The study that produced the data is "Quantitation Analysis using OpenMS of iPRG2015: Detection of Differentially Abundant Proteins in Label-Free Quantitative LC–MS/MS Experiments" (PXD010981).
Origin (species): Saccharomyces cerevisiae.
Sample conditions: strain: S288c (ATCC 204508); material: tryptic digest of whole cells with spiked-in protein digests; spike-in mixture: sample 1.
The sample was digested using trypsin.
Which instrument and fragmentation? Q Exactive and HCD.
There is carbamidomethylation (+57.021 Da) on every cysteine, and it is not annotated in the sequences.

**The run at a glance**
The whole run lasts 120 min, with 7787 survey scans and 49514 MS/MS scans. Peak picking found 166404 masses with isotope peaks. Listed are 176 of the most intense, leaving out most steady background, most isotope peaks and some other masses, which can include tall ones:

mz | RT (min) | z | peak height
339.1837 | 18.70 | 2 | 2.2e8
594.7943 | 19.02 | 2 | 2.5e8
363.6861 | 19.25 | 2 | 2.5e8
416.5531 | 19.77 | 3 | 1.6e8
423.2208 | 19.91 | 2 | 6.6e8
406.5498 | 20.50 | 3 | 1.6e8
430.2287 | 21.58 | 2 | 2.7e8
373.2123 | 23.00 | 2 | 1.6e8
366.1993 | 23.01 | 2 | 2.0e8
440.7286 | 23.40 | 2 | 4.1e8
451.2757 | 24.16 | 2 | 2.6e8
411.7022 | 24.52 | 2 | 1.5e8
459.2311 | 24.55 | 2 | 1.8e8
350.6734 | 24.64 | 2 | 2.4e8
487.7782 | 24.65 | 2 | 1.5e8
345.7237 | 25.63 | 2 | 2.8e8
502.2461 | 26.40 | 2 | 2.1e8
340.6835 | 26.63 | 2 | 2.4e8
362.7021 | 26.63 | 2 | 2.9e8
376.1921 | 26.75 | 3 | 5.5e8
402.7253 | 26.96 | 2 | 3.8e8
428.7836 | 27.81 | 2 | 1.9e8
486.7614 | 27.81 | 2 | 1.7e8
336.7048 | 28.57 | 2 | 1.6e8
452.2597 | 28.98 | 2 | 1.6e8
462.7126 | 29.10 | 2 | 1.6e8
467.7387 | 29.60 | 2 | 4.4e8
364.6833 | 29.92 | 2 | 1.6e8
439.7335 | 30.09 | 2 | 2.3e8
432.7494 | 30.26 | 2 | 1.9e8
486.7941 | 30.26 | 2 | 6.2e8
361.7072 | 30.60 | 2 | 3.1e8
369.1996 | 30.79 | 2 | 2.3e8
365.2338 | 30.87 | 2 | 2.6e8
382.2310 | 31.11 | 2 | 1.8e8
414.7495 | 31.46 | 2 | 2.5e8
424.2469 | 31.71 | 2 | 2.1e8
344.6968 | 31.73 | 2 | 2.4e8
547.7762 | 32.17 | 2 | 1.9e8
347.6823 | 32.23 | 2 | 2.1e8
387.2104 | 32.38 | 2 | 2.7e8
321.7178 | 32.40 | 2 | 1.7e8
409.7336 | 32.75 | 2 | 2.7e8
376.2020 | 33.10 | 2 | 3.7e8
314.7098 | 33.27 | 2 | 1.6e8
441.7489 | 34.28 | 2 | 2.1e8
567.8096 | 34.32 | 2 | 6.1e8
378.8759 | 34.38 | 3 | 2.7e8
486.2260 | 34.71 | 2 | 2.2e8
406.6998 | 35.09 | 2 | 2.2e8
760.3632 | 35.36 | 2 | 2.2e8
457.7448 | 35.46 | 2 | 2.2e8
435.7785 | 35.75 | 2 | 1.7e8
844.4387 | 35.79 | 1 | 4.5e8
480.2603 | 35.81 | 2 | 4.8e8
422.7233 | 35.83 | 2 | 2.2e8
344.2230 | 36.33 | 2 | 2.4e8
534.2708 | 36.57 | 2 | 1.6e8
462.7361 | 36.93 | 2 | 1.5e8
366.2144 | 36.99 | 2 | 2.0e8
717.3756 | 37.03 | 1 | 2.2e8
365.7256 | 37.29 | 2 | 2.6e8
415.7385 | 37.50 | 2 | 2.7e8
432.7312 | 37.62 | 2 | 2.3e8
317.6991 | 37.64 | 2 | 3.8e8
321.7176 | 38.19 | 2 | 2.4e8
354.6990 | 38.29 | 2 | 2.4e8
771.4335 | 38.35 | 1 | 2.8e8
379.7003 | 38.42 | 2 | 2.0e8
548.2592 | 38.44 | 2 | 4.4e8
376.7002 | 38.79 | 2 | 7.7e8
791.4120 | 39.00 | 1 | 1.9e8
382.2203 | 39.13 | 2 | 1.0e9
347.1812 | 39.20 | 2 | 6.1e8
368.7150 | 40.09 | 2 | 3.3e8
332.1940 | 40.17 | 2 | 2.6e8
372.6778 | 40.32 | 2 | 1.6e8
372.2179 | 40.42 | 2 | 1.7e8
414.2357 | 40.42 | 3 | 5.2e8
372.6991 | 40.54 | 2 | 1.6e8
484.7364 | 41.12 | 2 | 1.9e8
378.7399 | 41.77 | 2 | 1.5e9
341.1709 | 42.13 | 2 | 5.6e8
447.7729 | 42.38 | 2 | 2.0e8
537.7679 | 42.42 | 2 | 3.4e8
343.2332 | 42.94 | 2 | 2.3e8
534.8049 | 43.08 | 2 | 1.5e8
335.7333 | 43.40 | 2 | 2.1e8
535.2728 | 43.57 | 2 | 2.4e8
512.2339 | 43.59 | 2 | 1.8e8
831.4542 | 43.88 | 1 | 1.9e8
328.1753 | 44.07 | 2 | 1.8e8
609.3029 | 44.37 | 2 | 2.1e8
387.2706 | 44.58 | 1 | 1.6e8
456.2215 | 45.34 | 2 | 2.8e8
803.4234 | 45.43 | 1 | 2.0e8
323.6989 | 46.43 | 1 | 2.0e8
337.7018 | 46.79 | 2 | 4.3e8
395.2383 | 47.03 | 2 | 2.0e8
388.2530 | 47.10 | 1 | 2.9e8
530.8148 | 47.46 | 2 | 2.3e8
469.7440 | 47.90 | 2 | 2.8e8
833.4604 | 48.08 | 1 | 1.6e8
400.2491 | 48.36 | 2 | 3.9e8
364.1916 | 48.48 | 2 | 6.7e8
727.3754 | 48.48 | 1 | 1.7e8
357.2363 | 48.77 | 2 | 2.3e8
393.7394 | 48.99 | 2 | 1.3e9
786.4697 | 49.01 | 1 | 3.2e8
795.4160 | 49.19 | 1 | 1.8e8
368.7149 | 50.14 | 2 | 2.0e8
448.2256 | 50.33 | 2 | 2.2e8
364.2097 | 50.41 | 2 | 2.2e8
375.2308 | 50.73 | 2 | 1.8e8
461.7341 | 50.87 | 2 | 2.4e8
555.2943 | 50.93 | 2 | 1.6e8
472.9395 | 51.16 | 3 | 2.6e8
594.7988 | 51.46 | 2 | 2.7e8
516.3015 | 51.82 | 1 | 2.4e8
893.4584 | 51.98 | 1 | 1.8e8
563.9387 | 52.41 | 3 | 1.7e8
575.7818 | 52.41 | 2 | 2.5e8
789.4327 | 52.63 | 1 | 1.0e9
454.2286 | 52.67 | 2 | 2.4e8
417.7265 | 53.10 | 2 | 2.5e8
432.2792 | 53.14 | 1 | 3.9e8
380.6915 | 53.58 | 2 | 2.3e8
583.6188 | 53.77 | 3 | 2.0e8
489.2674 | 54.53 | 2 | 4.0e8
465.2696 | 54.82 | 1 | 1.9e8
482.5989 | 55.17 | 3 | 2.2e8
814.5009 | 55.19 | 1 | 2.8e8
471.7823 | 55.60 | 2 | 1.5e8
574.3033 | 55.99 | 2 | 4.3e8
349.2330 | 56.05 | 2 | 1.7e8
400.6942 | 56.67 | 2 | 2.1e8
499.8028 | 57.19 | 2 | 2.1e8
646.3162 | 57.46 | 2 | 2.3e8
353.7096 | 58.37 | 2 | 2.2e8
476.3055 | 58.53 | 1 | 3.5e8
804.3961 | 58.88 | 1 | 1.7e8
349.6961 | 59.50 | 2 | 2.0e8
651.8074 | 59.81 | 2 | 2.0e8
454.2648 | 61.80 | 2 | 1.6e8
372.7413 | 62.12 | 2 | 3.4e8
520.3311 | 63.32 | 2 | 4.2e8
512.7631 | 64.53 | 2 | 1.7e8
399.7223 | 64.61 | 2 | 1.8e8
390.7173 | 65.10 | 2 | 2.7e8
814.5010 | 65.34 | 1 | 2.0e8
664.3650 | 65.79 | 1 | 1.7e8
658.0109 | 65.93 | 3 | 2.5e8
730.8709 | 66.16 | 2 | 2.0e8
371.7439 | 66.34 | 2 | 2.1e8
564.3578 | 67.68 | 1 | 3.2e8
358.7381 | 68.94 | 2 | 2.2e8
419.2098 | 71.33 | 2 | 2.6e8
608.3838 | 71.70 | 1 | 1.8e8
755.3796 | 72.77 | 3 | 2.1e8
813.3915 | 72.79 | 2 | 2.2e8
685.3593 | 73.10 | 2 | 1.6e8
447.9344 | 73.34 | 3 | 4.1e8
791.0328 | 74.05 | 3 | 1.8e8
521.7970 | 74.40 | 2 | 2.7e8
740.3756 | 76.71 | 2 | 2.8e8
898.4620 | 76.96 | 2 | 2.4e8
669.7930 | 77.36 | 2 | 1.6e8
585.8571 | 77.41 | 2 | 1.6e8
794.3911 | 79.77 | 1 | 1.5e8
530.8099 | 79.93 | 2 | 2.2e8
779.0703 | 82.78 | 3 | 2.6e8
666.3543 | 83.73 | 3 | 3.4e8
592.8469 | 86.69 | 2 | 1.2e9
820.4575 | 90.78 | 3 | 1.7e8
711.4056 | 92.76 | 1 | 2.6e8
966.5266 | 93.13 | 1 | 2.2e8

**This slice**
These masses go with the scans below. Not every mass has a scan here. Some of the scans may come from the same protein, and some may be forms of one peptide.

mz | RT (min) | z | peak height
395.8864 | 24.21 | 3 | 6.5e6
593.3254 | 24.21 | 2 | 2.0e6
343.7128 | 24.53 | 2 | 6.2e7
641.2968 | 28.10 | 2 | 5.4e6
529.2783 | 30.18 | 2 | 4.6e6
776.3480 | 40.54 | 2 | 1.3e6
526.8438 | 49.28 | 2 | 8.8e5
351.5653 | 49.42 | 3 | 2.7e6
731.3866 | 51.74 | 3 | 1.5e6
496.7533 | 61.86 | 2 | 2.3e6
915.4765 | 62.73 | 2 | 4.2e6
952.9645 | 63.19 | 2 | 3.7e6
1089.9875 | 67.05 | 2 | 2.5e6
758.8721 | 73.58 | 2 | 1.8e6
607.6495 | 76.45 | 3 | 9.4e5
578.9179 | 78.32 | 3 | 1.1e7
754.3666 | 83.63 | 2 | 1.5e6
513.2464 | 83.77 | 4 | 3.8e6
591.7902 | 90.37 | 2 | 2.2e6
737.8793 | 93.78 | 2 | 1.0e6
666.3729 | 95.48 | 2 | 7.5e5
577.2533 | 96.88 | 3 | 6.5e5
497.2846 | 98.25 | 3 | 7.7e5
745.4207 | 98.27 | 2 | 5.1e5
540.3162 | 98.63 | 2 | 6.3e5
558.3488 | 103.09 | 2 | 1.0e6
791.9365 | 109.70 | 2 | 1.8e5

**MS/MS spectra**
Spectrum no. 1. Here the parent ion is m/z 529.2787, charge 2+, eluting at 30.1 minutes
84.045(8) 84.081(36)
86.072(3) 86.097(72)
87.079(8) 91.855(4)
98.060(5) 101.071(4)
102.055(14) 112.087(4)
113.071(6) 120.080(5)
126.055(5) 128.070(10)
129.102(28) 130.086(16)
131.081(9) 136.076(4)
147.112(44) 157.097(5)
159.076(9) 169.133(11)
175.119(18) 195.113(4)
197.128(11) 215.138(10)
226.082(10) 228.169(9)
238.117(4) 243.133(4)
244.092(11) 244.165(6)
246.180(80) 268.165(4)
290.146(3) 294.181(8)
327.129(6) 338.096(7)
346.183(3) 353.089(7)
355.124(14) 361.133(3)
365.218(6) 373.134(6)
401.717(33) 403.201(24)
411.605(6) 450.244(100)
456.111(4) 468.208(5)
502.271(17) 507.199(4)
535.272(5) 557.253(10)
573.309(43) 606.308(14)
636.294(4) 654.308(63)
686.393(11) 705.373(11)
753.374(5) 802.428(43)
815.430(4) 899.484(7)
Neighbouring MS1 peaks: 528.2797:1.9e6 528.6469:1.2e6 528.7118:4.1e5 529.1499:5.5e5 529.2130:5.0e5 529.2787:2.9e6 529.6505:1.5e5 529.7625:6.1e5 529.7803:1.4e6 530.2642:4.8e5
Candidate peptides:
#1 ASPPVASSDVK (0.99)
Protein: Endoplasmic reticulum transmembrane protein 3 (YET3, Q07451)
Ions assigned:
84.045(8) [none] 84.081(36) [immonium K-NH3]
86.072(3) [none] 86.097(72) [none]
87.079(8) [none] 91.855(4) [none]
98.060(5) [none] 101.071(4) [none]
102.055(14) [none] 112.087(4) [none]
113.071(6) [none] 120.080(5) [none]
126.055(5) [none] 128.070(10) [none]
129.102(28) [y1-H2O] 130.086(16) [y1-NH3]
131.081(9) [a2] 136.076(4) [none]
147.112(44) [y1] 157.097(5) [none]
159.076(9) [b2] 169.133(11) [none]
175.119(18) [none] 195.113(4) [none]
197.128(11) [none] 215.138(10) [none]
226.082(10) [none] 228.169(9) [y2-H2O]
238.117(4) [b3-H2O] 243.133(4) [none]
244.092(11) [none] 244.165(6) [none]
246.180(80) [y2] 268.165(4) [internal PVA]
290.146(3) [none] 294.181(8) [internal PPV]
327.129(6) [none] 338.096(7) [none]
346.183(3) [none] 353.089(7) [none]
355.124(14) [none] 361.133(3) [internal ASSD]
365.218(6) [internal PPVA] 373.134(6) [none]
401.717(33) [y8 2+] 403.201(24) [none]
411.605(6) [none] 450.244(100) [y9 2+]
456.111(4) [none] 468.208(5) [none]
502.271(17) [none] 507.199(4) [none]
535.272(5) [y5] 557.253(10) [internal PVASSD]
573.309(43) [none] 606.308(14) [y6]
636.294(4) [none] 654.308(63) [none]
686.393(11) [none] 705.373(11) [y7]
753.374(5) [none] 802.428(43) [y8]
815.430(4) [none] 899.484(7) [y9]

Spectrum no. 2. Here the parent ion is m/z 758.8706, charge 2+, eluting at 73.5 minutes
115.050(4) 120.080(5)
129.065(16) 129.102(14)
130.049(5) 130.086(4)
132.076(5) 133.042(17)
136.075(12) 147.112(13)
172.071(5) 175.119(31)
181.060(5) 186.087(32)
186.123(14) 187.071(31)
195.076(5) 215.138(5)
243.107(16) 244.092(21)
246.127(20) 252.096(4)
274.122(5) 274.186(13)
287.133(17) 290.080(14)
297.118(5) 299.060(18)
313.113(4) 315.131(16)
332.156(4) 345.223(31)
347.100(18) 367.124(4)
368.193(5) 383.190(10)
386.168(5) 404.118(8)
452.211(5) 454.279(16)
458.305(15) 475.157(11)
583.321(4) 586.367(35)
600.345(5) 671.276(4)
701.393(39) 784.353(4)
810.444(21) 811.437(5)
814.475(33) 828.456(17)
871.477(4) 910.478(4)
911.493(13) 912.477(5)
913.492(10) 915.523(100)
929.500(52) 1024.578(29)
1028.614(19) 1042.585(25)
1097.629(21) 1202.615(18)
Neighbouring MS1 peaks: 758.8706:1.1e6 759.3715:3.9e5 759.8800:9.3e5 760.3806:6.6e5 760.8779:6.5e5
Candidate peptides: none found

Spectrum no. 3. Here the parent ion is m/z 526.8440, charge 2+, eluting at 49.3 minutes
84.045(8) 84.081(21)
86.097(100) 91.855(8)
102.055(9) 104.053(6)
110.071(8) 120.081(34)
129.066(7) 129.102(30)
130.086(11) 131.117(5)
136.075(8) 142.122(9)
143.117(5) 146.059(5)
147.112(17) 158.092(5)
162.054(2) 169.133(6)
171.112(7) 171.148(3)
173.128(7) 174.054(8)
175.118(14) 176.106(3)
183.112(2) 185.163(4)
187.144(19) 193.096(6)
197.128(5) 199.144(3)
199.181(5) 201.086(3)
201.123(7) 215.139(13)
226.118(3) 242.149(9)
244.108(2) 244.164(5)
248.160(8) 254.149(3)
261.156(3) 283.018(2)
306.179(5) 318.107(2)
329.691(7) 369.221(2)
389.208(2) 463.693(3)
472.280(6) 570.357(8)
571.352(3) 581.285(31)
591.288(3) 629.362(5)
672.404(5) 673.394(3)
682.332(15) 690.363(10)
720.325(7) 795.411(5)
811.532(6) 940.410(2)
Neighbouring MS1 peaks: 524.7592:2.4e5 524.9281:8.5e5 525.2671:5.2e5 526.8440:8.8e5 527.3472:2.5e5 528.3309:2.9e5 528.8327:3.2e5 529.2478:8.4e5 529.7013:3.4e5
Candidate peptides:
#1 IQLKPVLNK (0.90)
Protein: Inositol hexakisphosphate and diphosphoinositol-pentakisphosphate kinase (VIP1, Q06685)
Ions assigned:
84.045(8) [immonium Q-NH3] 84.081(21) [immonium K-NH3]
86.097(100) [immonium L/I] 91.855(8) [none]
102.055(9) [none] 104.053(6) [none]
110.071(8) [none] 120.081(34) [none]
129.066(7) [none] 129.102(30) [y1-H2O]
130.086(11) [y1-NH3] 131.117(5) [none]
136.075(8) [none] 142.122(9) [none]
143.117(5) [none] 146.059(5) [none]
147.112(17) [y1] 158.092(5) [none]
162.054(2) [none] 169.133(6) [none]
171.112(7) [none] 171.148(3) [none]
173.128(7) [none] 174.054(8) [none]
175.118(14) [none] 176.106(3) [none]
183.112(2) [none] 185.163(4) [none]
187.144(19) [none] 193.096(6) [none]
197.128(5) [none] 199.144(3) [none]
199.181(5) [none] 201.086(3) [none]
201.123(7) [none] 215.139(13) [none]
226.118(3) [none] 242.149(9) [b2]
244.108(2) [none] 244.164(5) [none]
248.160(8) [none] 254.149(3) [none]
261.156(3) [y2] 283.018(2) [none]
306.179(5) [none] 318.107(2) [none]
329.691(7) [none] 369.221(2) [none]
389.208(2) [none] 463.693(3) [none]
472.280(6) [none] 570.357(8) [y5]
571.352(3) [none] 581.285(31) [none]
591.288(3) [none] 629.362(5) [none]
672.404(5) [none] 673.394(3) [none]
682.332(15) [none] 690.363(10) [none]
720.325(7) [none] 795.411(5) [none]
811.532(6) [y7] 940.410(2) [none]

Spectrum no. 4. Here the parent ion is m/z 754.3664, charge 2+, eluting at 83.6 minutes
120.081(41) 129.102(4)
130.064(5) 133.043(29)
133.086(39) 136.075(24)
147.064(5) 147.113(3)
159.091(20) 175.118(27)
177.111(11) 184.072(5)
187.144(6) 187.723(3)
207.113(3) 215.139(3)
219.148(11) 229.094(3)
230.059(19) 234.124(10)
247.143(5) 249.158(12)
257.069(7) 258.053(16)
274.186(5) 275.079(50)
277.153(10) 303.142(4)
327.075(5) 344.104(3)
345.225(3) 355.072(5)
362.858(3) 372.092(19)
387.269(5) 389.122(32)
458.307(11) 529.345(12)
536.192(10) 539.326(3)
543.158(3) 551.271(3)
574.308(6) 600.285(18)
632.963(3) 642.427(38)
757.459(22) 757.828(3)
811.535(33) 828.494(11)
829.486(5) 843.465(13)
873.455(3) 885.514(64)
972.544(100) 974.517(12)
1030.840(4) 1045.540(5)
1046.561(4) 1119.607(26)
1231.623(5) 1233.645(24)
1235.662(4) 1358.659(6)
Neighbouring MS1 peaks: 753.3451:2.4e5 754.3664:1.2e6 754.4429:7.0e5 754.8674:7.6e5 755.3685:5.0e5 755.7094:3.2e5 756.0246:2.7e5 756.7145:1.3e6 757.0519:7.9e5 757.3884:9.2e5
Candidate peptides:
#1 CNNFSGADLAALVR (0.99)
Protein: Ribosome biogenesis ATPase RIX7 (RIX7, Q07844)
Ions assigned:
120.081(41) [immonium F] 129.102(4) [none]
130.064(5) [none] 133.043(29) [a1]
133.086(39) [none] 136.075(24) [none]
147.064(5) [none] 147.113(3) [none]
159.091(20) [none] 175.118(27) [y1]
177.111(11) [none] 184.072(5) [none]
187.144(6) [none] 187.723(3) [none]
207.113(3) [none] 215.139(3) [none]
219.148(11) [none] 229.094(3) [internal NN]
230.059(19) [none] 234.124(10) [none]
247.143(5) [none] 249.158(12) [none]
257.069(7) [b2-H2O] 258.053(16) [b2-NH3]
274.186(5) [y2] 275.079(50) [b2]
277.153(10) [none] 303.142(4) [none]
327.075(5) [none] 344.104(3) [none]
345.225(3) [none] 355.072(5) [none]
362.858(3) [none] 372.092(19) [b3-NH3]
387.269(5) [y3] 389.122(32) [b3]
458.307(11) [y4] 529.345(12) [y5]
536.192(10) [b4] 539.326(3) [none]
543.158(3) [none] 551.271(3) [none]
574.308(6) [none] 600.285(18) [none]
632.963(3) [none] 642.427(38) [y6]
757.459(22) [y7] 757.828(3) [none]
811.535(33) [none] 828.494(11) [y8]
829.486(5) [none] 843.465(13) [none]
873.455(3) [none] 885.514(64) [y9]
972.544(100) [y10] 974.517(12) [none]
1030.840(4) [none] 1045.540(5) [none]
1046.561(4) [none] 1119.607(26) [y11]
1231.623(5) [none] 1233.645(24) [y12]
1235.662(4) [none] 1358.659(6) [none]

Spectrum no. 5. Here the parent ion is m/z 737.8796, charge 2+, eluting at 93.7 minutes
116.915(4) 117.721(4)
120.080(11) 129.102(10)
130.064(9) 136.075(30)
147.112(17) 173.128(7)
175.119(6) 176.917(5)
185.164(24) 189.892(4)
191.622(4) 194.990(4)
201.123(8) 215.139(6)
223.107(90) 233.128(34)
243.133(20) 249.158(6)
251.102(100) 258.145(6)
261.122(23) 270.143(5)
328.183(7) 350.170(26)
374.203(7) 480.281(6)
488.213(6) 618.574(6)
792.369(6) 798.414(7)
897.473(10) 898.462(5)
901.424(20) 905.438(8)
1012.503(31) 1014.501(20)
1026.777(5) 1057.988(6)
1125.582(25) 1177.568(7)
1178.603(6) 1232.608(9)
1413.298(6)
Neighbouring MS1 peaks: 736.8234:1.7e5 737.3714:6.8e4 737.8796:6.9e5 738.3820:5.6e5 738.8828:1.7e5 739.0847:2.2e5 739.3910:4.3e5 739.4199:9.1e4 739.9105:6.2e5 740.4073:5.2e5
Candidate peptides:
#1 SYVIDVNGFSFVK (0.99)
Protein: Inositol hexakisphosphate and diphosphoinositol-pentakisphosphate kinase (VIP1, Q06685)
Ions assigned:
116.915(4) [none] 117.721(4) [none]
120.080(11) [immonium F] 129.102(10) [y1-H2O]
130.064(9) [none] 136.075(30) [immonium Y]
147.112(17) [y1] 173.128(7) [none]
175.119(6) [none] 176.917(5) [none]
185.164(24) [none] 189.892(4) [none]
191.622(4) [none] 194.990(4) [none]
201.123(8) [none] 215.139(6) [none]
223.107(90) [a2] 233.128(34) [none]
243.133(20) [none] 249.158(6) [none]
251.102(100) [b2] 258.145(6) [none]
261.122(23) [none] 270.143(5) [none]
328.183(7) [internal VID] 350.170(26) [b3]
374.203(7) [none] 480.281(6) [y4]
488.213(6) [none] 618.574(6) [none]
792.369(6) [none] 798.414(7) [y7]
897.473(10) [y8] 898.462(5) [none]
901.424(20) [none] 905.438(8) [none]
1012.503(31) [y9] 1014.501(20) [none]
1026.777(5) [none] 1057.988(6) [none]
1125.582(25) [y10] 1177.568(7) [none]
1178.603(6) [none] 1232.608(9) [none]
1413.298(6) [none]

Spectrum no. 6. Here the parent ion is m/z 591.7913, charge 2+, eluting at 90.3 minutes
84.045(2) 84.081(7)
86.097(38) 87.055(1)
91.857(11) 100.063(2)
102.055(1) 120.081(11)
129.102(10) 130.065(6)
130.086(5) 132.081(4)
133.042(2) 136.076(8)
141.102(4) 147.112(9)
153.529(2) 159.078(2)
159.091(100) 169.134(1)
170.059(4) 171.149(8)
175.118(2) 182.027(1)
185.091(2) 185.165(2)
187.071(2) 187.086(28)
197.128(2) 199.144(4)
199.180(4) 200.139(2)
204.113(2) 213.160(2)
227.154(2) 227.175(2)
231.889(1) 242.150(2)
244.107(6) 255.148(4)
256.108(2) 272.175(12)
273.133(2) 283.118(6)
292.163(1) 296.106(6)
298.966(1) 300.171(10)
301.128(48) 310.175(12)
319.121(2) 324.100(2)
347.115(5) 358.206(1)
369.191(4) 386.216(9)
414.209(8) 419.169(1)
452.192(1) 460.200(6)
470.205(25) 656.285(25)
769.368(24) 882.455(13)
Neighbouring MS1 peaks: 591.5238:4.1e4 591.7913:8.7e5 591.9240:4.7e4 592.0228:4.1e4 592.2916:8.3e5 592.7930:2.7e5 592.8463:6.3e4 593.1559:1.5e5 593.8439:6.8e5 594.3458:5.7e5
Candidate peptides:
#1 GGWIIWCYK (0.99)
Protein: Glucan 1,3-beta-glucosidase I/II (EXG1, P23776)
Ions assigned:
84.045(2) [none] 84.081(7) [immonium K-NH3]
86.097(38) [immonium L/I] 87.055(1) [a2]
91.857(11) [none] 100.063(2) [none]
102.055(1) [none] 120.081(11) [none]
129.102(10) [y1-H2O] 130.065(6) [none]
130.086(5) [y1-NH3] 132.081(4) [none]
133.042(2) [immonium C(cam)] 136.076(8) [immonium Y]
141.102(4) [none] 147.112(9) [y1]
153.529(2) [none] 159.078(2) [none]
159.091(100) [immonium W] 169.134(1) [none]
170.059(4) [none] 171.149(8) [none]
175.118(2) [none] 182.027(1) [none]
185.091(2) [none] 185.165(2) [none]
187.071(2) [none] 187.086(28) [none]
197.128(2) [none] 199.144(4) [none]
199.180(4) [internal II-CO] 200.139(2) [none]
204.113(2) [none] 213.160(2) [none]
227.154(2) [none] 227.175(2) [internal II]
231.889(1) [none] 242.150(2) [none]
244.107(6) [internal GW] 255.148(4) [none]
256.108(2) [none] 272.175(12) [internal WI-CO]
273.133(2) [a3] 283.118(6) [b3-H2O]
292.163(1) [y2-H2O] 296.106(6) [internal CY-CO]
298.966(1) [none] 300.171(10) [internal WI]
301.128(48) [b3] 310.175(12) [y2]
319.121(2) [internal WC-CO] 324.100(2) [internal CY]
347.115(5) [internal WC] 358.206(1) [none]
369.191(4) [none] 386.216(9) [a4]
414.209(8) [b4] 419.169(1) [none]
452.192(1) [y3-H2O] 460.200(6) [internal IWC]
470.205(25) [y3] 656.285(25) [y4]
769.368(24) [y5] 882.455(13) [y6]

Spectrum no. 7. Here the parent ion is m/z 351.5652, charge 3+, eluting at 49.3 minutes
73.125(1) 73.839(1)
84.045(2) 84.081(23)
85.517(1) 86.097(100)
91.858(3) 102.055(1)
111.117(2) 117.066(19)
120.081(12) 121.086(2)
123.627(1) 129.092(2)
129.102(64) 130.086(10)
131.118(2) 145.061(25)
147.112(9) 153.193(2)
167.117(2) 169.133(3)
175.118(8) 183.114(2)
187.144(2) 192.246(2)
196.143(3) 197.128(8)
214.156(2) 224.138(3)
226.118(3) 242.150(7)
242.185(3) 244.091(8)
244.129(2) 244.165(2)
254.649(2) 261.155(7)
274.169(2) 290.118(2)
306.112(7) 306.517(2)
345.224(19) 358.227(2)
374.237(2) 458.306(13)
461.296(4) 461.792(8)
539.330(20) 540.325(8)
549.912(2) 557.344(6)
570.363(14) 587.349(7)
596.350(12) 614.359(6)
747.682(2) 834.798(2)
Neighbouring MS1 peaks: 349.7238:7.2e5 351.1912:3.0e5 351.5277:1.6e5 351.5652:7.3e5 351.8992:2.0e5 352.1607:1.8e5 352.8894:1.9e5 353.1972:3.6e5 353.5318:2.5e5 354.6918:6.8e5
The same neutral mass as scan 3, at another charge and at about the same time. Shared peaks include that scan's b2, y1, y2 and y5.
Candidate peptides:
#1 IQLKPVLNK (0.98)
Protein: Inositol hexakisphosphate and diphosphoinositol-pentakisphosphate kinase (VIP1, Q06685)
Ions assigned:
73.125(1) [none] 73.839(1) [none]
84.045(2) [immonium Q-NH3] 84.081(23) [immonium K-NH3]
85.517(1) [none] 86.097(100) [immonium L/I]
91.858(3) [none] 102.055(1) [none]
111.117(2) [none] 117.066(19) [none]
120.081(12) [none] 121.086(2) [none]
123.627(1) [none] 129.092(2) [none]
129.102(64) [y1-H2O] 130.086(10) [y1-NH3]
131.118(2) [none] 145.061(25) [none]
147.112(9) [y1] 153.193(2) [none]
167.117(2) [none] 169.133(3) [none]
175.118(8) [none] 183.114(2) [none]
187.144(2) [none] 192.246(2) [none]
196.143(3) [none] 197.128(8) [none]
214.156(2) [a2] 224.138(3) [b2-H2O]
226.118(3) [none] 242.150(7) [b2]
242.185(3) [none] 244.091(8) [none]
244.129(2) [y2-NH3] 244.165(2) [none]
254.649(2) [none] 261.155(7) [y2]
274.169(2) [none] 290.118(2) [none]
306.112(7) [none] 306.517(2) [none]
345.224(19) [none] 358.227(2) [none]
374.237(2) [y3] 458.306(13) [none]
461.296(4) [none] 461.792(8) [y8-NH3 2+]
539.330(20) [none] 540.325(8) [none]
549.912(2) [none] 557.344(6) [none]
570.363(14) [y5] 587.349(7) [none]
596.350(12) [none] 614.359(6) [none]
747.682(2) [none] 834.798(2) [none]

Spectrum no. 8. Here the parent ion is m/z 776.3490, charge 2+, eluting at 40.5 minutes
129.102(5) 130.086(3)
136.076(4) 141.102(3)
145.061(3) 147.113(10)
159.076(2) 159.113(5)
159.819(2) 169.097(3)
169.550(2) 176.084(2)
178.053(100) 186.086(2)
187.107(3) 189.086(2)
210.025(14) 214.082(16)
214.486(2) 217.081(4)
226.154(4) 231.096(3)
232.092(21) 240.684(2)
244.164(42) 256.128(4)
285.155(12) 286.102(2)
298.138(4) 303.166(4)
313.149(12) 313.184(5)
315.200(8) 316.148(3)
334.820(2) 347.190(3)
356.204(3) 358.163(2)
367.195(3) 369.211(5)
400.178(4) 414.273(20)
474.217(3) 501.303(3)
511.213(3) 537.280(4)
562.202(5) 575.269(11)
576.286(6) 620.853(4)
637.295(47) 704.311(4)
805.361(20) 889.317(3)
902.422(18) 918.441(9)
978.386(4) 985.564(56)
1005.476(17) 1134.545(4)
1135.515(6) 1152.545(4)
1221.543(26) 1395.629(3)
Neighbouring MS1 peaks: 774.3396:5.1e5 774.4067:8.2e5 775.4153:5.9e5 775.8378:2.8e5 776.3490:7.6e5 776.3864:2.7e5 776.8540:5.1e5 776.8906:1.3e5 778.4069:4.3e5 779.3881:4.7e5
Candidate peptides:
#1 SGSVSESITETDDPK (0.90)
Protein: Ribosome biogenesis ATPase RIX7 (RIX7, Q07844)
Ions assigned:
129.102(5) [y1-H2O] 130.086(3) [y1-NH3]
136.076(4) [none] 141.102(3) [none]
145.061(3) [b2] 147.113(10) [y1]
159.076(2) [none] 159.113(5) [none]
159.819(2) [none] 169.097(3) [none]
169.550(2) [none] 176.084(2) [none]
178.053(100) [none] 186.086(2) [none]
187.107(3) [none] 189.086(2) [none]
210.025(14) [none] 214.082(16) [b3-H2O]
214.486(2) [none] 217.081(4) [none]
226.154(4) [y2-H2O] 231.096(3) [none]
232.092(21) [b3] 240.684(2) [none]
244.164(42) [y2] 256.128(4) [none]
285.155(12) [none] 286.102(2) [none]
298.138(4) [internal VSE-H2O] 303.166(4) [none]
313.149(12) [b4-H2O] 313.184(5) [none]
315.200(8) [none] 316.148(3) [internal VSE]
334.820(2) [none] 347.190(3) [none]
356.204(3) [none] 358.163(2) [none]
367.195(3) [none] 369.211(5) [none]
400.178(4) [b5-H2O] 414.273(20) [none]
474.217(3) [y4] 501.303(3) [none]
511.213(3) [none] 537.280(4) [none]
562.202(5) [none] 575.269(11) [y5]
576.286(6) [none] 620.853(4) [none]
637.295(47) [none] 704.311(4) [y6]
805.361(20) [y7] 889.317(3) [none]
902.422(18) [none] 918.441(9) [y8]
978.386(4) [none] 985.564(56) [none]
1005.476(17) [y9] 1134.545(4) [none]
1135.515(6) [none] 1152.545(4) [none]
1221.543(26) [y11] 1395.629(3) [none]

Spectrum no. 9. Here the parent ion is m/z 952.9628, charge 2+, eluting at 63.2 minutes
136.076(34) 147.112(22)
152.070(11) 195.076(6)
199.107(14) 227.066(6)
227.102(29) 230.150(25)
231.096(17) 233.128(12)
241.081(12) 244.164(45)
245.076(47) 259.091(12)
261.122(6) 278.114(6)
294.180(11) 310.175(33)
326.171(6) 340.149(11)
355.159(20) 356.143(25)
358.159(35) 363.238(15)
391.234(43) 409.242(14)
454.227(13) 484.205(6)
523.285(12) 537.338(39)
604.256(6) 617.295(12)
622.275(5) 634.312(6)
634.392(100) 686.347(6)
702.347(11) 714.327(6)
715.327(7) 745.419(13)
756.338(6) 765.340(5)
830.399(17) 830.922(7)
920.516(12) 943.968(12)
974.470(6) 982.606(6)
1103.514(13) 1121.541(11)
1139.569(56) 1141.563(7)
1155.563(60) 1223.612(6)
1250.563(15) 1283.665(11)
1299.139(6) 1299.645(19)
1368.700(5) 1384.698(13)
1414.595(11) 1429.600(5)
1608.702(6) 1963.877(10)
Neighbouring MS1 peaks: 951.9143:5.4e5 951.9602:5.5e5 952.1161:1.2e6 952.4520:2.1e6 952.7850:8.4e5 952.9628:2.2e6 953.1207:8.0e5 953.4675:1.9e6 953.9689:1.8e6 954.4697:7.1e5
Candidate peptides: unidentified

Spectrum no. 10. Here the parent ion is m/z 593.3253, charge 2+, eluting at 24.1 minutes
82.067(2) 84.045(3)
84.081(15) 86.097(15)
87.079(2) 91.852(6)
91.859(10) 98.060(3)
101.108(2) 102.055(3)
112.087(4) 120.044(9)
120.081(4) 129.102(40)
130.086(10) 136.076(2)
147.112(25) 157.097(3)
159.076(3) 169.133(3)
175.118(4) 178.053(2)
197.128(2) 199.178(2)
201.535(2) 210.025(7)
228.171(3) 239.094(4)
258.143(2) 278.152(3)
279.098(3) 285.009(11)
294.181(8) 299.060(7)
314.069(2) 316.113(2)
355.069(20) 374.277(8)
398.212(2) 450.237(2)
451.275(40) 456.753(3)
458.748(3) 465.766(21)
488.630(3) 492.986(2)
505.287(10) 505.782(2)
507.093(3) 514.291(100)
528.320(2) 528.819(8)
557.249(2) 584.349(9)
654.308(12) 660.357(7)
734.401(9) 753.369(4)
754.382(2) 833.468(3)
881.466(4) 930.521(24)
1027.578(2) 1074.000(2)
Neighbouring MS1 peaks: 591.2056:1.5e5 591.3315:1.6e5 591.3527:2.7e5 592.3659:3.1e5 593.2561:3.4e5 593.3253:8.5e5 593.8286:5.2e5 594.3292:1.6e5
Against scan 1, this peptide measures about 128.09 Da heavier. Recurring here: scan 1's b2 and y1. Shifted by that mass, divided by the ion's charge: scan 1's y2 to 374.277 (y3 here), y6 to 734.401 (y7 here), y7 to 833.468 (y8 here), y8 to 930.521 (y9 here), y8 2+ to 465.766 (y9 2+ here).
Candidate peptides:
#1 ASPPVASSDVKK (0.99)
Protein: Endoplasmic reticulum transmembrane protein 3 (YET3, Q07451)
Ions assigned:
82.067(2) [none] 84.045(3) [none]
84.081(15) [immonium K-NH3] 86.097(15) [none]
87.079(2) [none] 91.852(6) [none]
91.859(10) [none] 98.060(3) [none]
101.108(2) [immonium K] 102.055(3) [none]
112.087(4) [none] 120.044(9) [none]
120.081(4) [none] 129.102(40) [y1-H2O]
130.086(10) [y1-NH3] 136.076(2) [none]
147.112(25) [y1] 157.097(3) [none]
159.076(3) [b2] 169.133(3) [internal PV-CO]
175.118(4) [none] 178.053(2) [none]
197.128(2) [internal PV] 199.178(2) [none]
201.535(2) [none] 210.025(7) [none]
228.171(3) [internal VK] 239.094(4) [none]
258.143(2) [internal VAS] 278.152(3) [none]
279.098(3) [none] 285.009(11) [none]
294.181(8) [internal PPV] 299.060(7) [none]
314.069(2) [none] 316.113(2) [none]
355.069(20) [none] 374.277(8) [y3]
398.212(2) [none] 450.237(2) [none]
451.275(40) [none] 456.753(3) [y9-H2O 2+]
458.748(3) [none] 465.766(21) [y9 2+]
488.630(3) [none] 492.986(2) [none]
505.287(10) [none] 505.782(2) [y10-NH3 2+]
507.093(3) [none] 514.291(100) [y10 2+]
528.320(2) [none] 528.819(8) [none]
557.249(2) [none] 584.349(9) [none]
654.308(12) [none] 660.357(7) [none]
734.401(9) [y7] 753.369(4) [none]
754.382(2) [none] 833.468(3) [y8]
881.466(4) [none] 930.521(24) [y9]
1027.578(2) [y10] 1074.000(2) [none]

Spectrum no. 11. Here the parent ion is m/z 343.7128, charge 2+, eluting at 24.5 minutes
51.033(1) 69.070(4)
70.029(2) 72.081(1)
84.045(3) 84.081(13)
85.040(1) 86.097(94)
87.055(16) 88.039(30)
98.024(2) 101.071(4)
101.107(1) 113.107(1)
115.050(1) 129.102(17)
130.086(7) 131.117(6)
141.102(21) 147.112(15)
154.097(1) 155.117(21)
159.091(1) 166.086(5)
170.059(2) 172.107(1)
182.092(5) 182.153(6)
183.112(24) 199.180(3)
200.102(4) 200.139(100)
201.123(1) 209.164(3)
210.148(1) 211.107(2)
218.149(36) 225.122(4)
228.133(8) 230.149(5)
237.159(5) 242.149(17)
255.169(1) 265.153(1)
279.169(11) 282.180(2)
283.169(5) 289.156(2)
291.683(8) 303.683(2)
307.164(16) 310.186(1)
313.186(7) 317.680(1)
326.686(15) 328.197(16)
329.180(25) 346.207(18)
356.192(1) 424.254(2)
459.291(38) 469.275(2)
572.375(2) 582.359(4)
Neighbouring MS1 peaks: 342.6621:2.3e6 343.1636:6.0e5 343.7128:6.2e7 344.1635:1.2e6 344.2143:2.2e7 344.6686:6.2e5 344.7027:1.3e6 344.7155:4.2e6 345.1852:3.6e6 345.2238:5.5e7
Candidate peptides:
#1 NLIAAGK (0.45)
Protein: 2-(3-amino-3-carboxypropyl)histidine synthase subunit 1 (DPH1, P40487), if the peptide is right
Ions assigned:
51.033(1) [none] 69.070(4) [none]
70.029(2) [none] 72.081(1) [none]
84.045(3) [none] 84.081(13) [immonium K-NH3]
85.040(1) [none] 86.097(94) [immonium L/I]
87.055(16) [a1] 88.039(30) [none]
98.024(2) [none] 101.071(4) [none]
101.107(1) [immonium K] 113.107(1) [none]
115.050(1) [none] 129.102(17) [y1-H2O]
130.086(7) [y1-NH3] 131.117(6) [none]
141.102(21) [none] 147.112(15) [y1]
154.097(1) [none] 155.117(21) [none]
159.091(1) [none] 166.086(5) [none]
170.059(2) [none] 172.107(1) [none]
182.092(5) [none] 182.153(6) [none]
183.112(24) [none] 199.180(3) [none]
200.102(4) [internal AAG] 200.139(100) [a2]
201.123(1) [none] 209.164(3) [none]
210.148(1) [none] 211.107(2) [b2-NH3]
218.149(36) [none] 225.122(4) [none]
228.133(8) [b2] 230.149(5) [y5 2+]
237.159(5) [none] 242.149(17) [none]
255.169(1) [none] 265.153(1) [none]
279.169(11) [none] 282.180(2) [none]
283.169(5) [none] 289.156(2) [none]
291.683(8) [none] 303.683(2) [none]
307.164(16) [none] 310.186(1) [none]
313.186(7) [internal IAAG] 317.680(1) [none]
326.686(15) [none] 328.197(16) [y4-H2O]
329.180(25) [y4-NH3] 346.207(18) [y4]
356.192(1) [none] 424.254(2) [none]
459.291(38) [y5] 469.275(2) [none]
572.375(2) [y6] 582.359(4) [none]

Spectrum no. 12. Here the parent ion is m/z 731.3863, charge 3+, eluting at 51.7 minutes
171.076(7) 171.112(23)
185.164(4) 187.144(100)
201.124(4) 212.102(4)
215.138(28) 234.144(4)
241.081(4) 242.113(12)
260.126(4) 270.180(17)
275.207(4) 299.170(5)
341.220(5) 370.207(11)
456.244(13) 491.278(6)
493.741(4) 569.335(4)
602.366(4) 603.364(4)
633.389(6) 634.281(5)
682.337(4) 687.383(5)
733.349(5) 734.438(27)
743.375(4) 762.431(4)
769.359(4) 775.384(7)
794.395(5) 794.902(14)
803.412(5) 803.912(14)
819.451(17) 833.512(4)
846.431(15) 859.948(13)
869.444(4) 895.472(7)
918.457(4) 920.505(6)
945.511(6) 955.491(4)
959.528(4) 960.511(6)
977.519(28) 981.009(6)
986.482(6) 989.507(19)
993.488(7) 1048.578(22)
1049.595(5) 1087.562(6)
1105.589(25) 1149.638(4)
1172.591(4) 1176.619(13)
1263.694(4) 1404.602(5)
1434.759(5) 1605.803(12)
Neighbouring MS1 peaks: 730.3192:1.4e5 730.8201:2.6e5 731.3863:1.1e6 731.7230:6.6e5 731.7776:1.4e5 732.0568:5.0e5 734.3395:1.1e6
Candidate peptides:
#1 TISTALGNGNNTNTVTTSGLKK (0.99)
Protein: Inositol hexakisphosphate and diphosphoinositol-pentakisphosphate kinase (VIP1, Q06685)
Ions assigned:
171.076(7) [none] 171.112(23) [internal LG]
185.164(4) [none] 187.144(100) [a2]
201.124(4) [internal IS] 212.102(4) [none]
215.138(28) [b2] 234.144(4) [none]
241.081(4) [none] 242.113(12) [none]
260.126(4) [none] 270.180(17) [none]
275.207(4) [y2] 299.170(5) [none]
341.220(5) [none] 370.207(11) [none]
456.244(13) [b5-H2O] 491.278(6) [none]
493.741(4) [none] 569.335(4) [b6-H2O]
602.366(4) [none] 603.364(4) [none]
633.389(6) [y6] 634.281(5) [none]
682.337(4) [none] 687.383(5) [none]
733.349(5) [none] 734.438(27) [y7]
743.375(4) [none] 762.431(4) [none]
769.359(4) [none] 775.384(7) [none]
794.395(5) [y16-H2O 2+] 794.902(14) [y16-NH3 2+]
803.412(5) [y16 2+] 803.912(14) [none]
819.451(17) [none] 833.512(4) [y8]
846.431(15) [none] 859.948(13) [y17 2+]
869.444(4) [none] 895.472(7) [y18 2+]
918.457(4) [none] 920.505(6) [none]
945.511(6) [none] 955.491(4) [none]
959.528(4) [none] 960.511(6) [none]
977.519(28) [none] 981.009(6) [y20-NH3 2+]
986.482(6) [none] 989.507(19) [y20 2+]
993.488(7) [none] 1048.578(22) [none]
1049.595(5) [none] 1087.562(6) [none]
1105.589(25) [none] 1149.638(4) [y11]
1172.591(4) [none] 1176.619(13) [none]
1263.694(4) [y12] 1404.602(5) [none]
1434.759(5) [y14] 1605.803(12) [y16]

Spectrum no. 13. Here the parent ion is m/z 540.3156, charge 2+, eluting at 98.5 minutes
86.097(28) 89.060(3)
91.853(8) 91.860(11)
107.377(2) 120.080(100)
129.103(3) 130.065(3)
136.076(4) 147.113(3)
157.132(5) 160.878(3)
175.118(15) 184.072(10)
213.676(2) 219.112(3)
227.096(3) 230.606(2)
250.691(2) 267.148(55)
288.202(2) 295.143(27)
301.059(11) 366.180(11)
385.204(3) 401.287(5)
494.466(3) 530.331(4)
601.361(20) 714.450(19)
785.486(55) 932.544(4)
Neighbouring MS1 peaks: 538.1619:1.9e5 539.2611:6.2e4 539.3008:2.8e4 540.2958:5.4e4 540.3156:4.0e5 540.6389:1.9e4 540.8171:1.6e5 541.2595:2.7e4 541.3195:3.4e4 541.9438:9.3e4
Candidate peptides:
#1 FFAIAEIIR (0.99)
Protein: Small ribosomal subunit protein uS17m (MRPS17, Q03246)
Ions assigned:
86.097(28) [immonium L/I] 89.060(3) [none]
91.853(8) [none] 91.860(11) [none]
107.377(2) [none] 120.080(100) [immonium F]
129.103(3) [none] 130.065(3) [none]
136.076(4) [none] 147.113(3) [none]
157.132(5) [none] 160.878(3) [none]
175.118(15) [y1] 184.072(10) [none]
213.676(2) [none] 219.112(3) [internal FA]
227.096(3) [none] 230.606(2) [none]
250.691(2) [none] 267.148(55) [a2]
288.202(2) [y2] 295.143(27) [b2]
301.059(11) [none] 366.180(11) [b3]
385.204(3) [none] 401.287(5) [y3]
494.466(3) [none] 530.331(4) [y4]
601.361(20) [y5] 714.450(19) [y6]
785.486(55) [y7] 932.544(4) [y8]

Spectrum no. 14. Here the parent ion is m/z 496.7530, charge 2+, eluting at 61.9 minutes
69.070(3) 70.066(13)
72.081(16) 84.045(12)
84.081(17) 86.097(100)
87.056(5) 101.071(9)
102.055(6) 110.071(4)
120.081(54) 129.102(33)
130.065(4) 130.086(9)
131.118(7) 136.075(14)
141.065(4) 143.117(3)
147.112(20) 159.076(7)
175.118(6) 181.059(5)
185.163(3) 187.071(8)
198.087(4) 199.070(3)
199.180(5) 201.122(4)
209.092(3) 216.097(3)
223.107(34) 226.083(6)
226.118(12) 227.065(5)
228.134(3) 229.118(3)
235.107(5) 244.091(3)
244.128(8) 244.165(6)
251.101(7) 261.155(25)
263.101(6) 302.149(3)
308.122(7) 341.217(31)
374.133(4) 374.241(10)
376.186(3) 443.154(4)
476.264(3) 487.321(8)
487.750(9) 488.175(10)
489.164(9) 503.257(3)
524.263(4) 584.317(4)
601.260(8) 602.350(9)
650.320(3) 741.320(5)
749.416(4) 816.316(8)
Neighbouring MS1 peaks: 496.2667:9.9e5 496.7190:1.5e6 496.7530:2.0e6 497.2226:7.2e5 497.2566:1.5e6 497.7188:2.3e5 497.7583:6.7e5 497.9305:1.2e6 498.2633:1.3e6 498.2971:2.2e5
Candidate peptides:
#1 QDFDLLNK (0.99)
Protein: Inositol hexakisphosphate and diphosphoinositol-pentakisphosphate kinase (VIP1, Q06685)
Ions assigned:
69.070(3) [none] 70.066(13) [none]
72.081(16) [none] 84.045(12) [immonium Q-NH3]
84.081(17) [immonium K-NH3] 86.097(100) [immonium L/I]
87.056(5) [immonium N] 101.071(9) [a1]
102.055(6) [none] 110.071(4) [none]
120.081(54) [immonium F] 129.102(33) [y1-H2O]
130.065(4) [none] 130.086(9) [y1-NH3]
131.118(7) [none] 136.075(14) [none]
141.065(4) [none] 143.117(3) [none]
147.112(20) [y1] 159.076(7) [none]
175.118(6) [none] 181.059(5) [none]
185.163(3) [none] 187.071(8) [none]
198.087(4) [none] 199.070(3) [none]
199.180(5) [none] 201.122(4) [internal DL-CO]
209.092(3) [none] 216.097(3) [a2]
223.107(34) [none] 226.083(6) [b2-H2O]
226.118(12) [none] 227.065(5) [b2-NH3]
228.134(3) [internal LN] 229.118(3) [internal DL]
235.107(5) [internal DF-CO] 244.091(3) [b2]
244.128(8) [y2-NH3] 244.165(6) [y4 2+]
251.101(7) [none] 261.155(25) [y2]
263.101(6) [internal DF] 302.149(3) [none]
308.122(7) [none] 341.217(31) [internal LLN]
374.133(4) [b3-NH3] 374.241(10) [y3]
376.186(3) [internal FDL] 443.154(4) [none]
476.264(3) [none] 487.321(8) [y4]
487.750(9) [p-H2O 2+] 488.175(10) [b4-H2O]
489.164(9) [b4-NH3] 503.257(3) [none]
524.263(4) [none] 584.317(4) [none]
601.260(8) [b5-H2O] 602.350(9) [y5]
650.320(3) [none] 741.320(5) [none]
749.416(4) [y6] 816.316(8) [none]

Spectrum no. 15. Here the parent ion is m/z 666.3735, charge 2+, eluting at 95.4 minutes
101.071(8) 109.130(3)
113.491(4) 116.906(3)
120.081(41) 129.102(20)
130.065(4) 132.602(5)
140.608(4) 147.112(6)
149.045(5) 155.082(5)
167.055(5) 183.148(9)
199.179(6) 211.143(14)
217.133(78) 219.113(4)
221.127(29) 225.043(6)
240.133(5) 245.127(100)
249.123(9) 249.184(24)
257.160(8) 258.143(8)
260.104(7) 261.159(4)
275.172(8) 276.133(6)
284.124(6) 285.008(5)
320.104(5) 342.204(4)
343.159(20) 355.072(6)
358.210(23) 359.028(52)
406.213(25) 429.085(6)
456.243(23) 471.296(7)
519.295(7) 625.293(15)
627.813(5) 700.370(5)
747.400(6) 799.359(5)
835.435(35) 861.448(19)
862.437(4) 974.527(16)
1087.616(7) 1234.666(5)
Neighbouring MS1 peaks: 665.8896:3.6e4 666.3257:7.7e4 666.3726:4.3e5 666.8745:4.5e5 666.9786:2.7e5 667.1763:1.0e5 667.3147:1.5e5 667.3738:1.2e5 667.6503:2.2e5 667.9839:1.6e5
Candidate peptides:
#1 PFIINDLIMQK (0.99)
Protein: Inositol hexakisphosphate and diphosphoinositol-pentakisphosphate kinase (VIP1, Q06685)
Ions assigned:
101.071(8) [immonium Q] 109.130(3) [none]
113.491(4) [none] 116.906(3) [none]
120.081(41) [immonium F] 129.102(20) [y1-H2O]
130.065(4) [none] 132.602(5) [none]
140.608(4) [none] 147.112(6) [y1]
149.045(5) [none] 155.082(5) [none]
167.055(5) [none] 183.148(9) [none]
199.179(6) [none] 211.143(14) [none]
217.133(78) [a2] 219.113(4) [none]
221.127(29) [none] 225.043(6) [none]
240.133(5) [none] 245.127(100) [b2]
249.123(9) [none] 249.184(24) [none]
257.160(8) [y2-H2O] 258.143(8) [y2-NH3]
260.104(7) [internal MQ] 261.159(4) [internal FI]
275.172(8) [y2] 276.133(6) [none]
284.124(6) [none] 285.008(5) [none]
320.104(5) [none] 342.204(4) [internal DLI]
343.159(20) [internal IND] 355.072(6) [none]
358.210(23) [b3] 359.028(52) [none]
406.213(25) [y3] 429.085(6) [none]
456.243(23) [internal IIND] 471.296(7) [b4]
519.295(7) [y4] 625.293(15) [none]
627.813(5) [none] 700.370(5) [b6]
747.400(6) [y6] 799.359(5) [none]
835.435(35) [none] 861.448(19) [y7]
862.437(4) [none] 974.527(16) [y8]
1087.616(7) [y9] 1234.666(5) [y10]

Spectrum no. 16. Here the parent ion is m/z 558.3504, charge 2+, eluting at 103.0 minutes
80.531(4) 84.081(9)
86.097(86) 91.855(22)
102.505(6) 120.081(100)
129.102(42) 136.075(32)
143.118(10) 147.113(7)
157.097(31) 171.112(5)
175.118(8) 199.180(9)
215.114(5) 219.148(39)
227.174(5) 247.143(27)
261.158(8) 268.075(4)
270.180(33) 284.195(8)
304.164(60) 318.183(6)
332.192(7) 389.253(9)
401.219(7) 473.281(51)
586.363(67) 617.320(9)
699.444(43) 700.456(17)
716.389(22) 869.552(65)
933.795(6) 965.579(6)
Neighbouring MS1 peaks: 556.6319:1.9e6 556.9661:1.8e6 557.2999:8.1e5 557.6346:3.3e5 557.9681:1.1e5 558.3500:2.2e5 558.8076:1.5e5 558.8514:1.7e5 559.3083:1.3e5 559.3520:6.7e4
Candidate peptides:
#1 VFGLILGALGR (0.99)
Protein: 2-(3-amino-3-carboxypropyl)histidine synthase subunit 1 (DPH1, P40487)
Ions assigned:
80.531(4) [none] 84.081(9) [none]
86.097(86) [immonium L/I] 91.855(22) [none]
102.505(6) [none] 120.081(100) [immonium F]
129.102(42) [none] 136.075(32) [none]
143.118(10) [internal GL-CO] 147.113(7) [none]
157.097(31) [none] 171.112(5) [internal GL]
175.118(8) [y1] 199.180(9) [internal LI-CO]
215.114(5) [y2-NH3] 219.148(39) [a2]
227.174(5) [internal LI] 247.143(27) [b2]
261.158(8) [none] 268.075(4) [none]
270.180(33) [none] 284.195(8) [internal GLI]
304.164(60) [b3] 318.183(6) [none]
332.192(7) [none] 389.253(9) [none]
401.219(7) [none] 473.281(51) [y5]
586.363(67) [y6] 617.320(9) [none]
699.444(43) [y7] 700.456(17) [none]
716.389(22) [none] 869.552(65) [y9]
933.795(6) [none] 965.579(6) [none]

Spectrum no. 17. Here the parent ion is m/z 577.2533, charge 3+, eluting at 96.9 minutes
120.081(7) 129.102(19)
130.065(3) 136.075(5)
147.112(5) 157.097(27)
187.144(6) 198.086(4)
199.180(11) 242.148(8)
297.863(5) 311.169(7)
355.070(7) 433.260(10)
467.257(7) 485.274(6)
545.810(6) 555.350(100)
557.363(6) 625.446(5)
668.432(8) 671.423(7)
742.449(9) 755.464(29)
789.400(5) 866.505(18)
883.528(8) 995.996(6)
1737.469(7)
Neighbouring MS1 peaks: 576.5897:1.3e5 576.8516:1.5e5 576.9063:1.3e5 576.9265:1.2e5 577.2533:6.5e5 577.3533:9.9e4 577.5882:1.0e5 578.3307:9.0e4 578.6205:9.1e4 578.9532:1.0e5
Candidate peptides: unassigned

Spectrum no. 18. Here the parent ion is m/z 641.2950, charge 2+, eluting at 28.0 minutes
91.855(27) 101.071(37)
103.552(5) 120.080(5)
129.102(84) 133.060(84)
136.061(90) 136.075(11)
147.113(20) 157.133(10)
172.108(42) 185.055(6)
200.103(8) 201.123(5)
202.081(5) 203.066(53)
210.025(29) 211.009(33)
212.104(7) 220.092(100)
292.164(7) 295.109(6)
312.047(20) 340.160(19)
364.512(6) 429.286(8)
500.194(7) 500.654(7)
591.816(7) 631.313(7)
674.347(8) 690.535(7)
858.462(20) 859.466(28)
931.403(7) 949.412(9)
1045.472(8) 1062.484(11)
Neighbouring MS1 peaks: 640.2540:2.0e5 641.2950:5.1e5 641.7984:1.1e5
Candidate peptides:
#1 KYPNQCGTISN (0.99)
Protein: Glucan 1,3-beta-glucosidase I/II (EXG1, P23776)
Ions assigned:
91.855(27) [none] 101.071(37) [immonium Q]
103.552(5) [none] 120.080(5) [none]
129.102(84) [none] 133.060(84) [y1]
136.061(90) [none] 136.075(11) [immonium Y]
147.113(20) [none] 157.133(10) [none]
172.108(42) [none] 185.055(6) [none]
200.103(8) [none] 201.123(5) [none]
202.081(5) [y2-H2O] 203.066(53) [y2-NH3]
210.025(29) [none] 211.009(33) [none]
212.104(7) [none] 220.092(100) [y2]
292.164(7) [b2] 295.109(6) [none]
312.047(20) [none] 340.160(19) [internal PNQ]
364.512(6) [none] 429.286(8) [none]
500.194(7) [none] 500.654(7) [none]
591.816(7) [none] 631.313(7) [b5]
674.347(8) [none] 690.535(7) [none]
858.462(20) [none] 859.466(28) [none]
931.403(7) [b8-H2O] 949.412(9) [b8]
1045.472(8) [b9-NH3] 1062.484(11) [b9]

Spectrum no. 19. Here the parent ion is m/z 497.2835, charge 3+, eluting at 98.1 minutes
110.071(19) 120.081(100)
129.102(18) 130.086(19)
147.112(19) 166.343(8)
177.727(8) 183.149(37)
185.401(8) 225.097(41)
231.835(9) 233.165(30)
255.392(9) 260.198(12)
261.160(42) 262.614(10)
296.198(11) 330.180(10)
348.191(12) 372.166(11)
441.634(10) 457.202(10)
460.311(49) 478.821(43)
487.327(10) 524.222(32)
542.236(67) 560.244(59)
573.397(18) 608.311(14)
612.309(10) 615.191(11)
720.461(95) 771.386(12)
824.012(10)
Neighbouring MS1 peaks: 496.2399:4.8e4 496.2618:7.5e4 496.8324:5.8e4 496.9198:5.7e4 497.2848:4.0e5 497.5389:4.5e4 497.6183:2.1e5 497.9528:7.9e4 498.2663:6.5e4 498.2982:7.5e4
Candidate peptides:
#1 HSFTSPIFISLLK (0.99)
Protein: Inositol hexakisphosphate and diphosphoinositol-pentakisphosphate kinase (VIP1, Q06685)
Ions assigned:
110.071(19) [immonium H] 120.081(100) [immonium F]
129.102(18) [y1-H2O] 130.086(19) [y1-NH3]
147.112(19) [y1] 166.343(8) [none]
177.727(8) [none] 183.149(37) [none]
185.401(8) [none] 225.097(41) [b2]
231.835(9) [none] 233.165(30) [internal IF-CO]
255.392(9) [none] 260.198(12) [y2]
261.160(42) [internal IF] 262.614(10) [none]
296.198(11) [none] 330.180(10) [internal FIS-H2O]
348.191(12) [internal FIS] 372.166(11) [b3]
441.634(10) [none] 457.202(10) [none]
460.311(49) [y4] 478.821(43) [none]
487.327(10) [none] 524.222(32) [none]
542.236(67) [b5-H2O] 560.244(59) [b5]
573.397(18) [y5] 608.311(14) [none]
612.309(10) [none] 615.191(11) [none]
720.461(95) [y6] 771.386(12) [none]
824.012(10) [none]

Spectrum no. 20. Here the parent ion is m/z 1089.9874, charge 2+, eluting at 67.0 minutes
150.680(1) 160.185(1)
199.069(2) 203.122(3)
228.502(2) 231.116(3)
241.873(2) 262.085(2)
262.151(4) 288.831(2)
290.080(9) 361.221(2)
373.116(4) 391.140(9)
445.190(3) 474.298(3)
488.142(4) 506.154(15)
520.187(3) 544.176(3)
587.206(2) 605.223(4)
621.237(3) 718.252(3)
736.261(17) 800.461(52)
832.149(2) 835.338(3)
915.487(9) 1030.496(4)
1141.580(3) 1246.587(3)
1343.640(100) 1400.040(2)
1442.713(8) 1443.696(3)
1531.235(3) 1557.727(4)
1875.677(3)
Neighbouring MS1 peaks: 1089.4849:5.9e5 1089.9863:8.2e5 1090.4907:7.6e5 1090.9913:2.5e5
Candidate peptides: unknown

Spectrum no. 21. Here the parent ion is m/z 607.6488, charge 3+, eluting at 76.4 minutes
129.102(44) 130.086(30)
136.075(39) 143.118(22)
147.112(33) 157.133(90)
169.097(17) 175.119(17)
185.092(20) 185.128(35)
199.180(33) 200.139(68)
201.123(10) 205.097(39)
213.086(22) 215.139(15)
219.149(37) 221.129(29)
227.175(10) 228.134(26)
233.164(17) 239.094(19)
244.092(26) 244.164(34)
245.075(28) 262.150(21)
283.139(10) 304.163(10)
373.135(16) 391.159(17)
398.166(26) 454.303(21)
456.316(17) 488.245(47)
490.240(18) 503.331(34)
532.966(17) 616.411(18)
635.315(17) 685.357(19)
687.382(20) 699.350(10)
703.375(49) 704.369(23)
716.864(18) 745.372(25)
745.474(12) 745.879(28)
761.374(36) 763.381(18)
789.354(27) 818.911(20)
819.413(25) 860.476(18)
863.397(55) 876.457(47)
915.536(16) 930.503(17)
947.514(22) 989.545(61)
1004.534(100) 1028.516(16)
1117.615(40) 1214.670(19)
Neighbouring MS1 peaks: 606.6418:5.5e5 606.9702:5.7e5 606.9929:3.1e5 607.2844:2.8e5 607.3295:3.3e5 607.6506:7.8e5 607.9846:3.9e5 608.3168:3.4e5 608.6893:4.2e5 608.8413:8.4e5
Candidate peptides:
#1 ALFGADELGSDEISIRK (0.99)
Protein: Inositol hexakisphosphate and diphosphoinositol-pentakisphosphate kinase (VIP1, Q06685)
Ions assigned:
129.102(44) [y1-H2O] 130.086(30) [y1-NH3]
136.075(39) [none] 143.118(22) [none]
147.112(33) [y1] 157.133(90) [a2]
169.097(17) [none] 175.119(17) [none]
185.092(20) [none] 185.128(35) [b2]
199.180(33) [none] 200.139(68) [y3-NH3 2+]
201.123(10) [none] 205.097(39) [none]
213.086(22) [none] 215.139(15) [none]
219.149(37) [none] 221.129(29) [none]
227.175(10) [none] 228.134(26) [none]
233.164(17) [none] 239.094(19) [none]
244.092(26) [internal GAD] 244.164(34) [none]
245.075(28) [none] 262.150(21) [none]
283.139(10) [none] 304.163(10) [none]
373.135(16) [internal GADE] 391.159(17) [internal FGAD]
398.166(26) [none] 454.303(21) [none]
456.316(17) [none] 488.245(47) [none]
490.240(18) [none] 503.331(34) [y4]
532.966(17) [none] 616.411(18) [y5]
635.315(17) [none] 685.357(19) [none]
687.382(20) [none] 699.350(10) [none]
703.375(49) [none] 704.369(23) [none]
716.864(18) [y13 2+] 745.372(25) [y14 2+]
745.474(12) [none] 745.879(28) [y14 2+ 13C]
761.374(36) [none] 763.381(18) [none]
789.354(27) [none] 818.911(20) [y15 2+]
819.413(25) [y15 2+ 13C] 860.476(18) [y7]
863.397(55) [none] 876.457(47) [none]
915.536(16) [none] 930.503(17) [none]
947.514(22) [y8] 989.545(61) [none]
1004.534(100) [y9] 1028.516(16) [none]
1117.615(40) [y10] 1214.670(19) [none]

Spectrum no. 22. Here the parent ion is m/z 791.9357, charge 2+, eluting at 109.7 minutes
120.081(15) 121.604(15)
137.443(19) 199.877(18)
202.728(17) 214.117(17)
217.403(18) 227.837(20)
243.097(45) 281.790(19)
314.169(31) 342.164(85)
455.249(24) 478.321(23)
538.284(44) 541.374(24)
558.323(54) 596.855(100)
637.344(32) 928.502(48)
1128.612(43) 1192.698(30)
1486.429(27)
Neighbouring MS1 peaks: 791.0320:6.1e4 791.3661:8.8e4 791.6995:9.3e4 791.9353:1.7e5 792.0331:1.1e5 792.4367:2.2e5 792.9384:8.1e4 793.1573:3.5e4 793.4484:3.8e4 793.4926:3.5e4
Candidate peptides:
#1 [+42.0106]-AEVLTVLEQPNSIK (0.90)
Protein: Uncharacterized mitochondrial carrier YPR011C (YPR011C, Q12251)
Ions assigned:
120.081(15) [none] 121.604(15) [none]
137.443(19) [none] 199.877(18) [none]
202.728(17) [none] 214.117(17) [none]
217.403(18) [none] 227.837(20) [none]
243.097(45) [b2] 281.790(19) [none]
314.169(31) [a3] 342.164(85) [b3]
455.249(24) [b4] 478.321(23) [none]
538.284(44) [b5-H2O] 541.374(24) [none]
558.323(54) [y5] 596.855(100) [none]
637.344(32) [b6-H2O] 928.502(48) [y8]
1128.612(43) [y10] 1192.698(30) [none]
1486.429(27) [none]

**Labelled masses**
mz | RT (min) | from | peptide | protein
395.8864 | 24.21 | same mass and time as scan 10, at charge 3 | ASPPVASSDVKK | YET3
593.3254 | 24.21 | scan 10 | ASPPVASSDVKK | YET3
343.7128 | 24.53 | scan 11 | NLIAAGK (only a guess) | DPH1, if the peptide is right
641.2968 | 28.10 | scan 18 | KYPNQCGTISN | EXG1
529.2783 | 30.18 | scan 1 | ASPPVASSDVK | YET3
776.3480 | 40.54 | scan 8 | SGSVSESITETDDPK | RIX7
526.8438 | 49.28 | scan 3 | IQLKPVLNK | VIP1
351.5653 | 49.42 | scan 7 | IQLKPVLNK | VIP1
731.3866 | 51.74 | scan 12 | TISTALGNGNNTNTVTTSGLKK | VIP1
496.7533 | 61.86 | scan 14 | QDFDLLNK | VIP1
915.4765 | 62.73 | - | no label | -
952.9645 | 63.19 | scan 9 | no label | -
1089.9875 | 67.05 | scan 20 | no label | -
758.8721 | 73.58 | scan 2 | no label | -
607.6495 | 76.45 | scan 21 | ALFGADELGSDEISIRK | VIP1
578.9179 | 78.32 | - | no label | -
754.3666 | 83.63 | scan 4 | CNNFSGADLAALVR | RIX7
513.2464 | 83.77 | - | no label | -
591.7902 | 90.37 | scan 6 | GGWIIWCYK | EXG1
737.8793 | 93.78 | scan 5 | SYVIDVNGFSFVK | VIP1
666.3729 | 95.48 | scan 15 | PFIINDLIMQK | VIP1
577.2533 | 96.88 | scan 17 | no label | -
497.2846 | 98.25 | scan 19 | HSFTSPIFISLLK | VIP1
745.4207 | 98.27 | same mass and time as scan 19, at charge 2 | HSFTSPIFISLLK | VIP1
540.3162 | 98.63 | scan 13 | FFAIAEIIR | MRPS17
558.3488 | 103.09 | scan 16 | VFGLILGALGR | DPH1
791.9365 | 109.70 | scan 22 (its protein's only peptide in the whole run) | [+42.0106]-AEVLTVLEQPNSIK | YPR011C (rests on one peptide)

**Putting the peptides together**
- Scans 1 and 10: 2 peptides of Endoplasmic reticulum transmembrane protein 3 (YET3, Q07451). These scans cover residues 139-150 of its 203 residues.
- Scans 3, 5, 7, 12, 14, 15, 19 and 21: 7 peptides of Inositol hexakisphosphate and diphosphoinositol-pentakisphosphate kinase (VIP1, Q06685). These scans cover residues 90-111, 263-273, 483-495, 559-571, 624-632, 666-673 and 699-715 of its 1146 residues.
- Scans 4 and 8: 2 peptides of Ribosome biogenesis ATPase RIX7 (RIX7, Q07844). These scans cover residues 156-170 and 736-749 of its 837 residues.
- Scans 6 and 18: 2 peptides of Glucan 1,3-beta-glucosidase I/II (EXG1, P23776). These scans cover residues 404-412 and 438-448 of its 448 residues.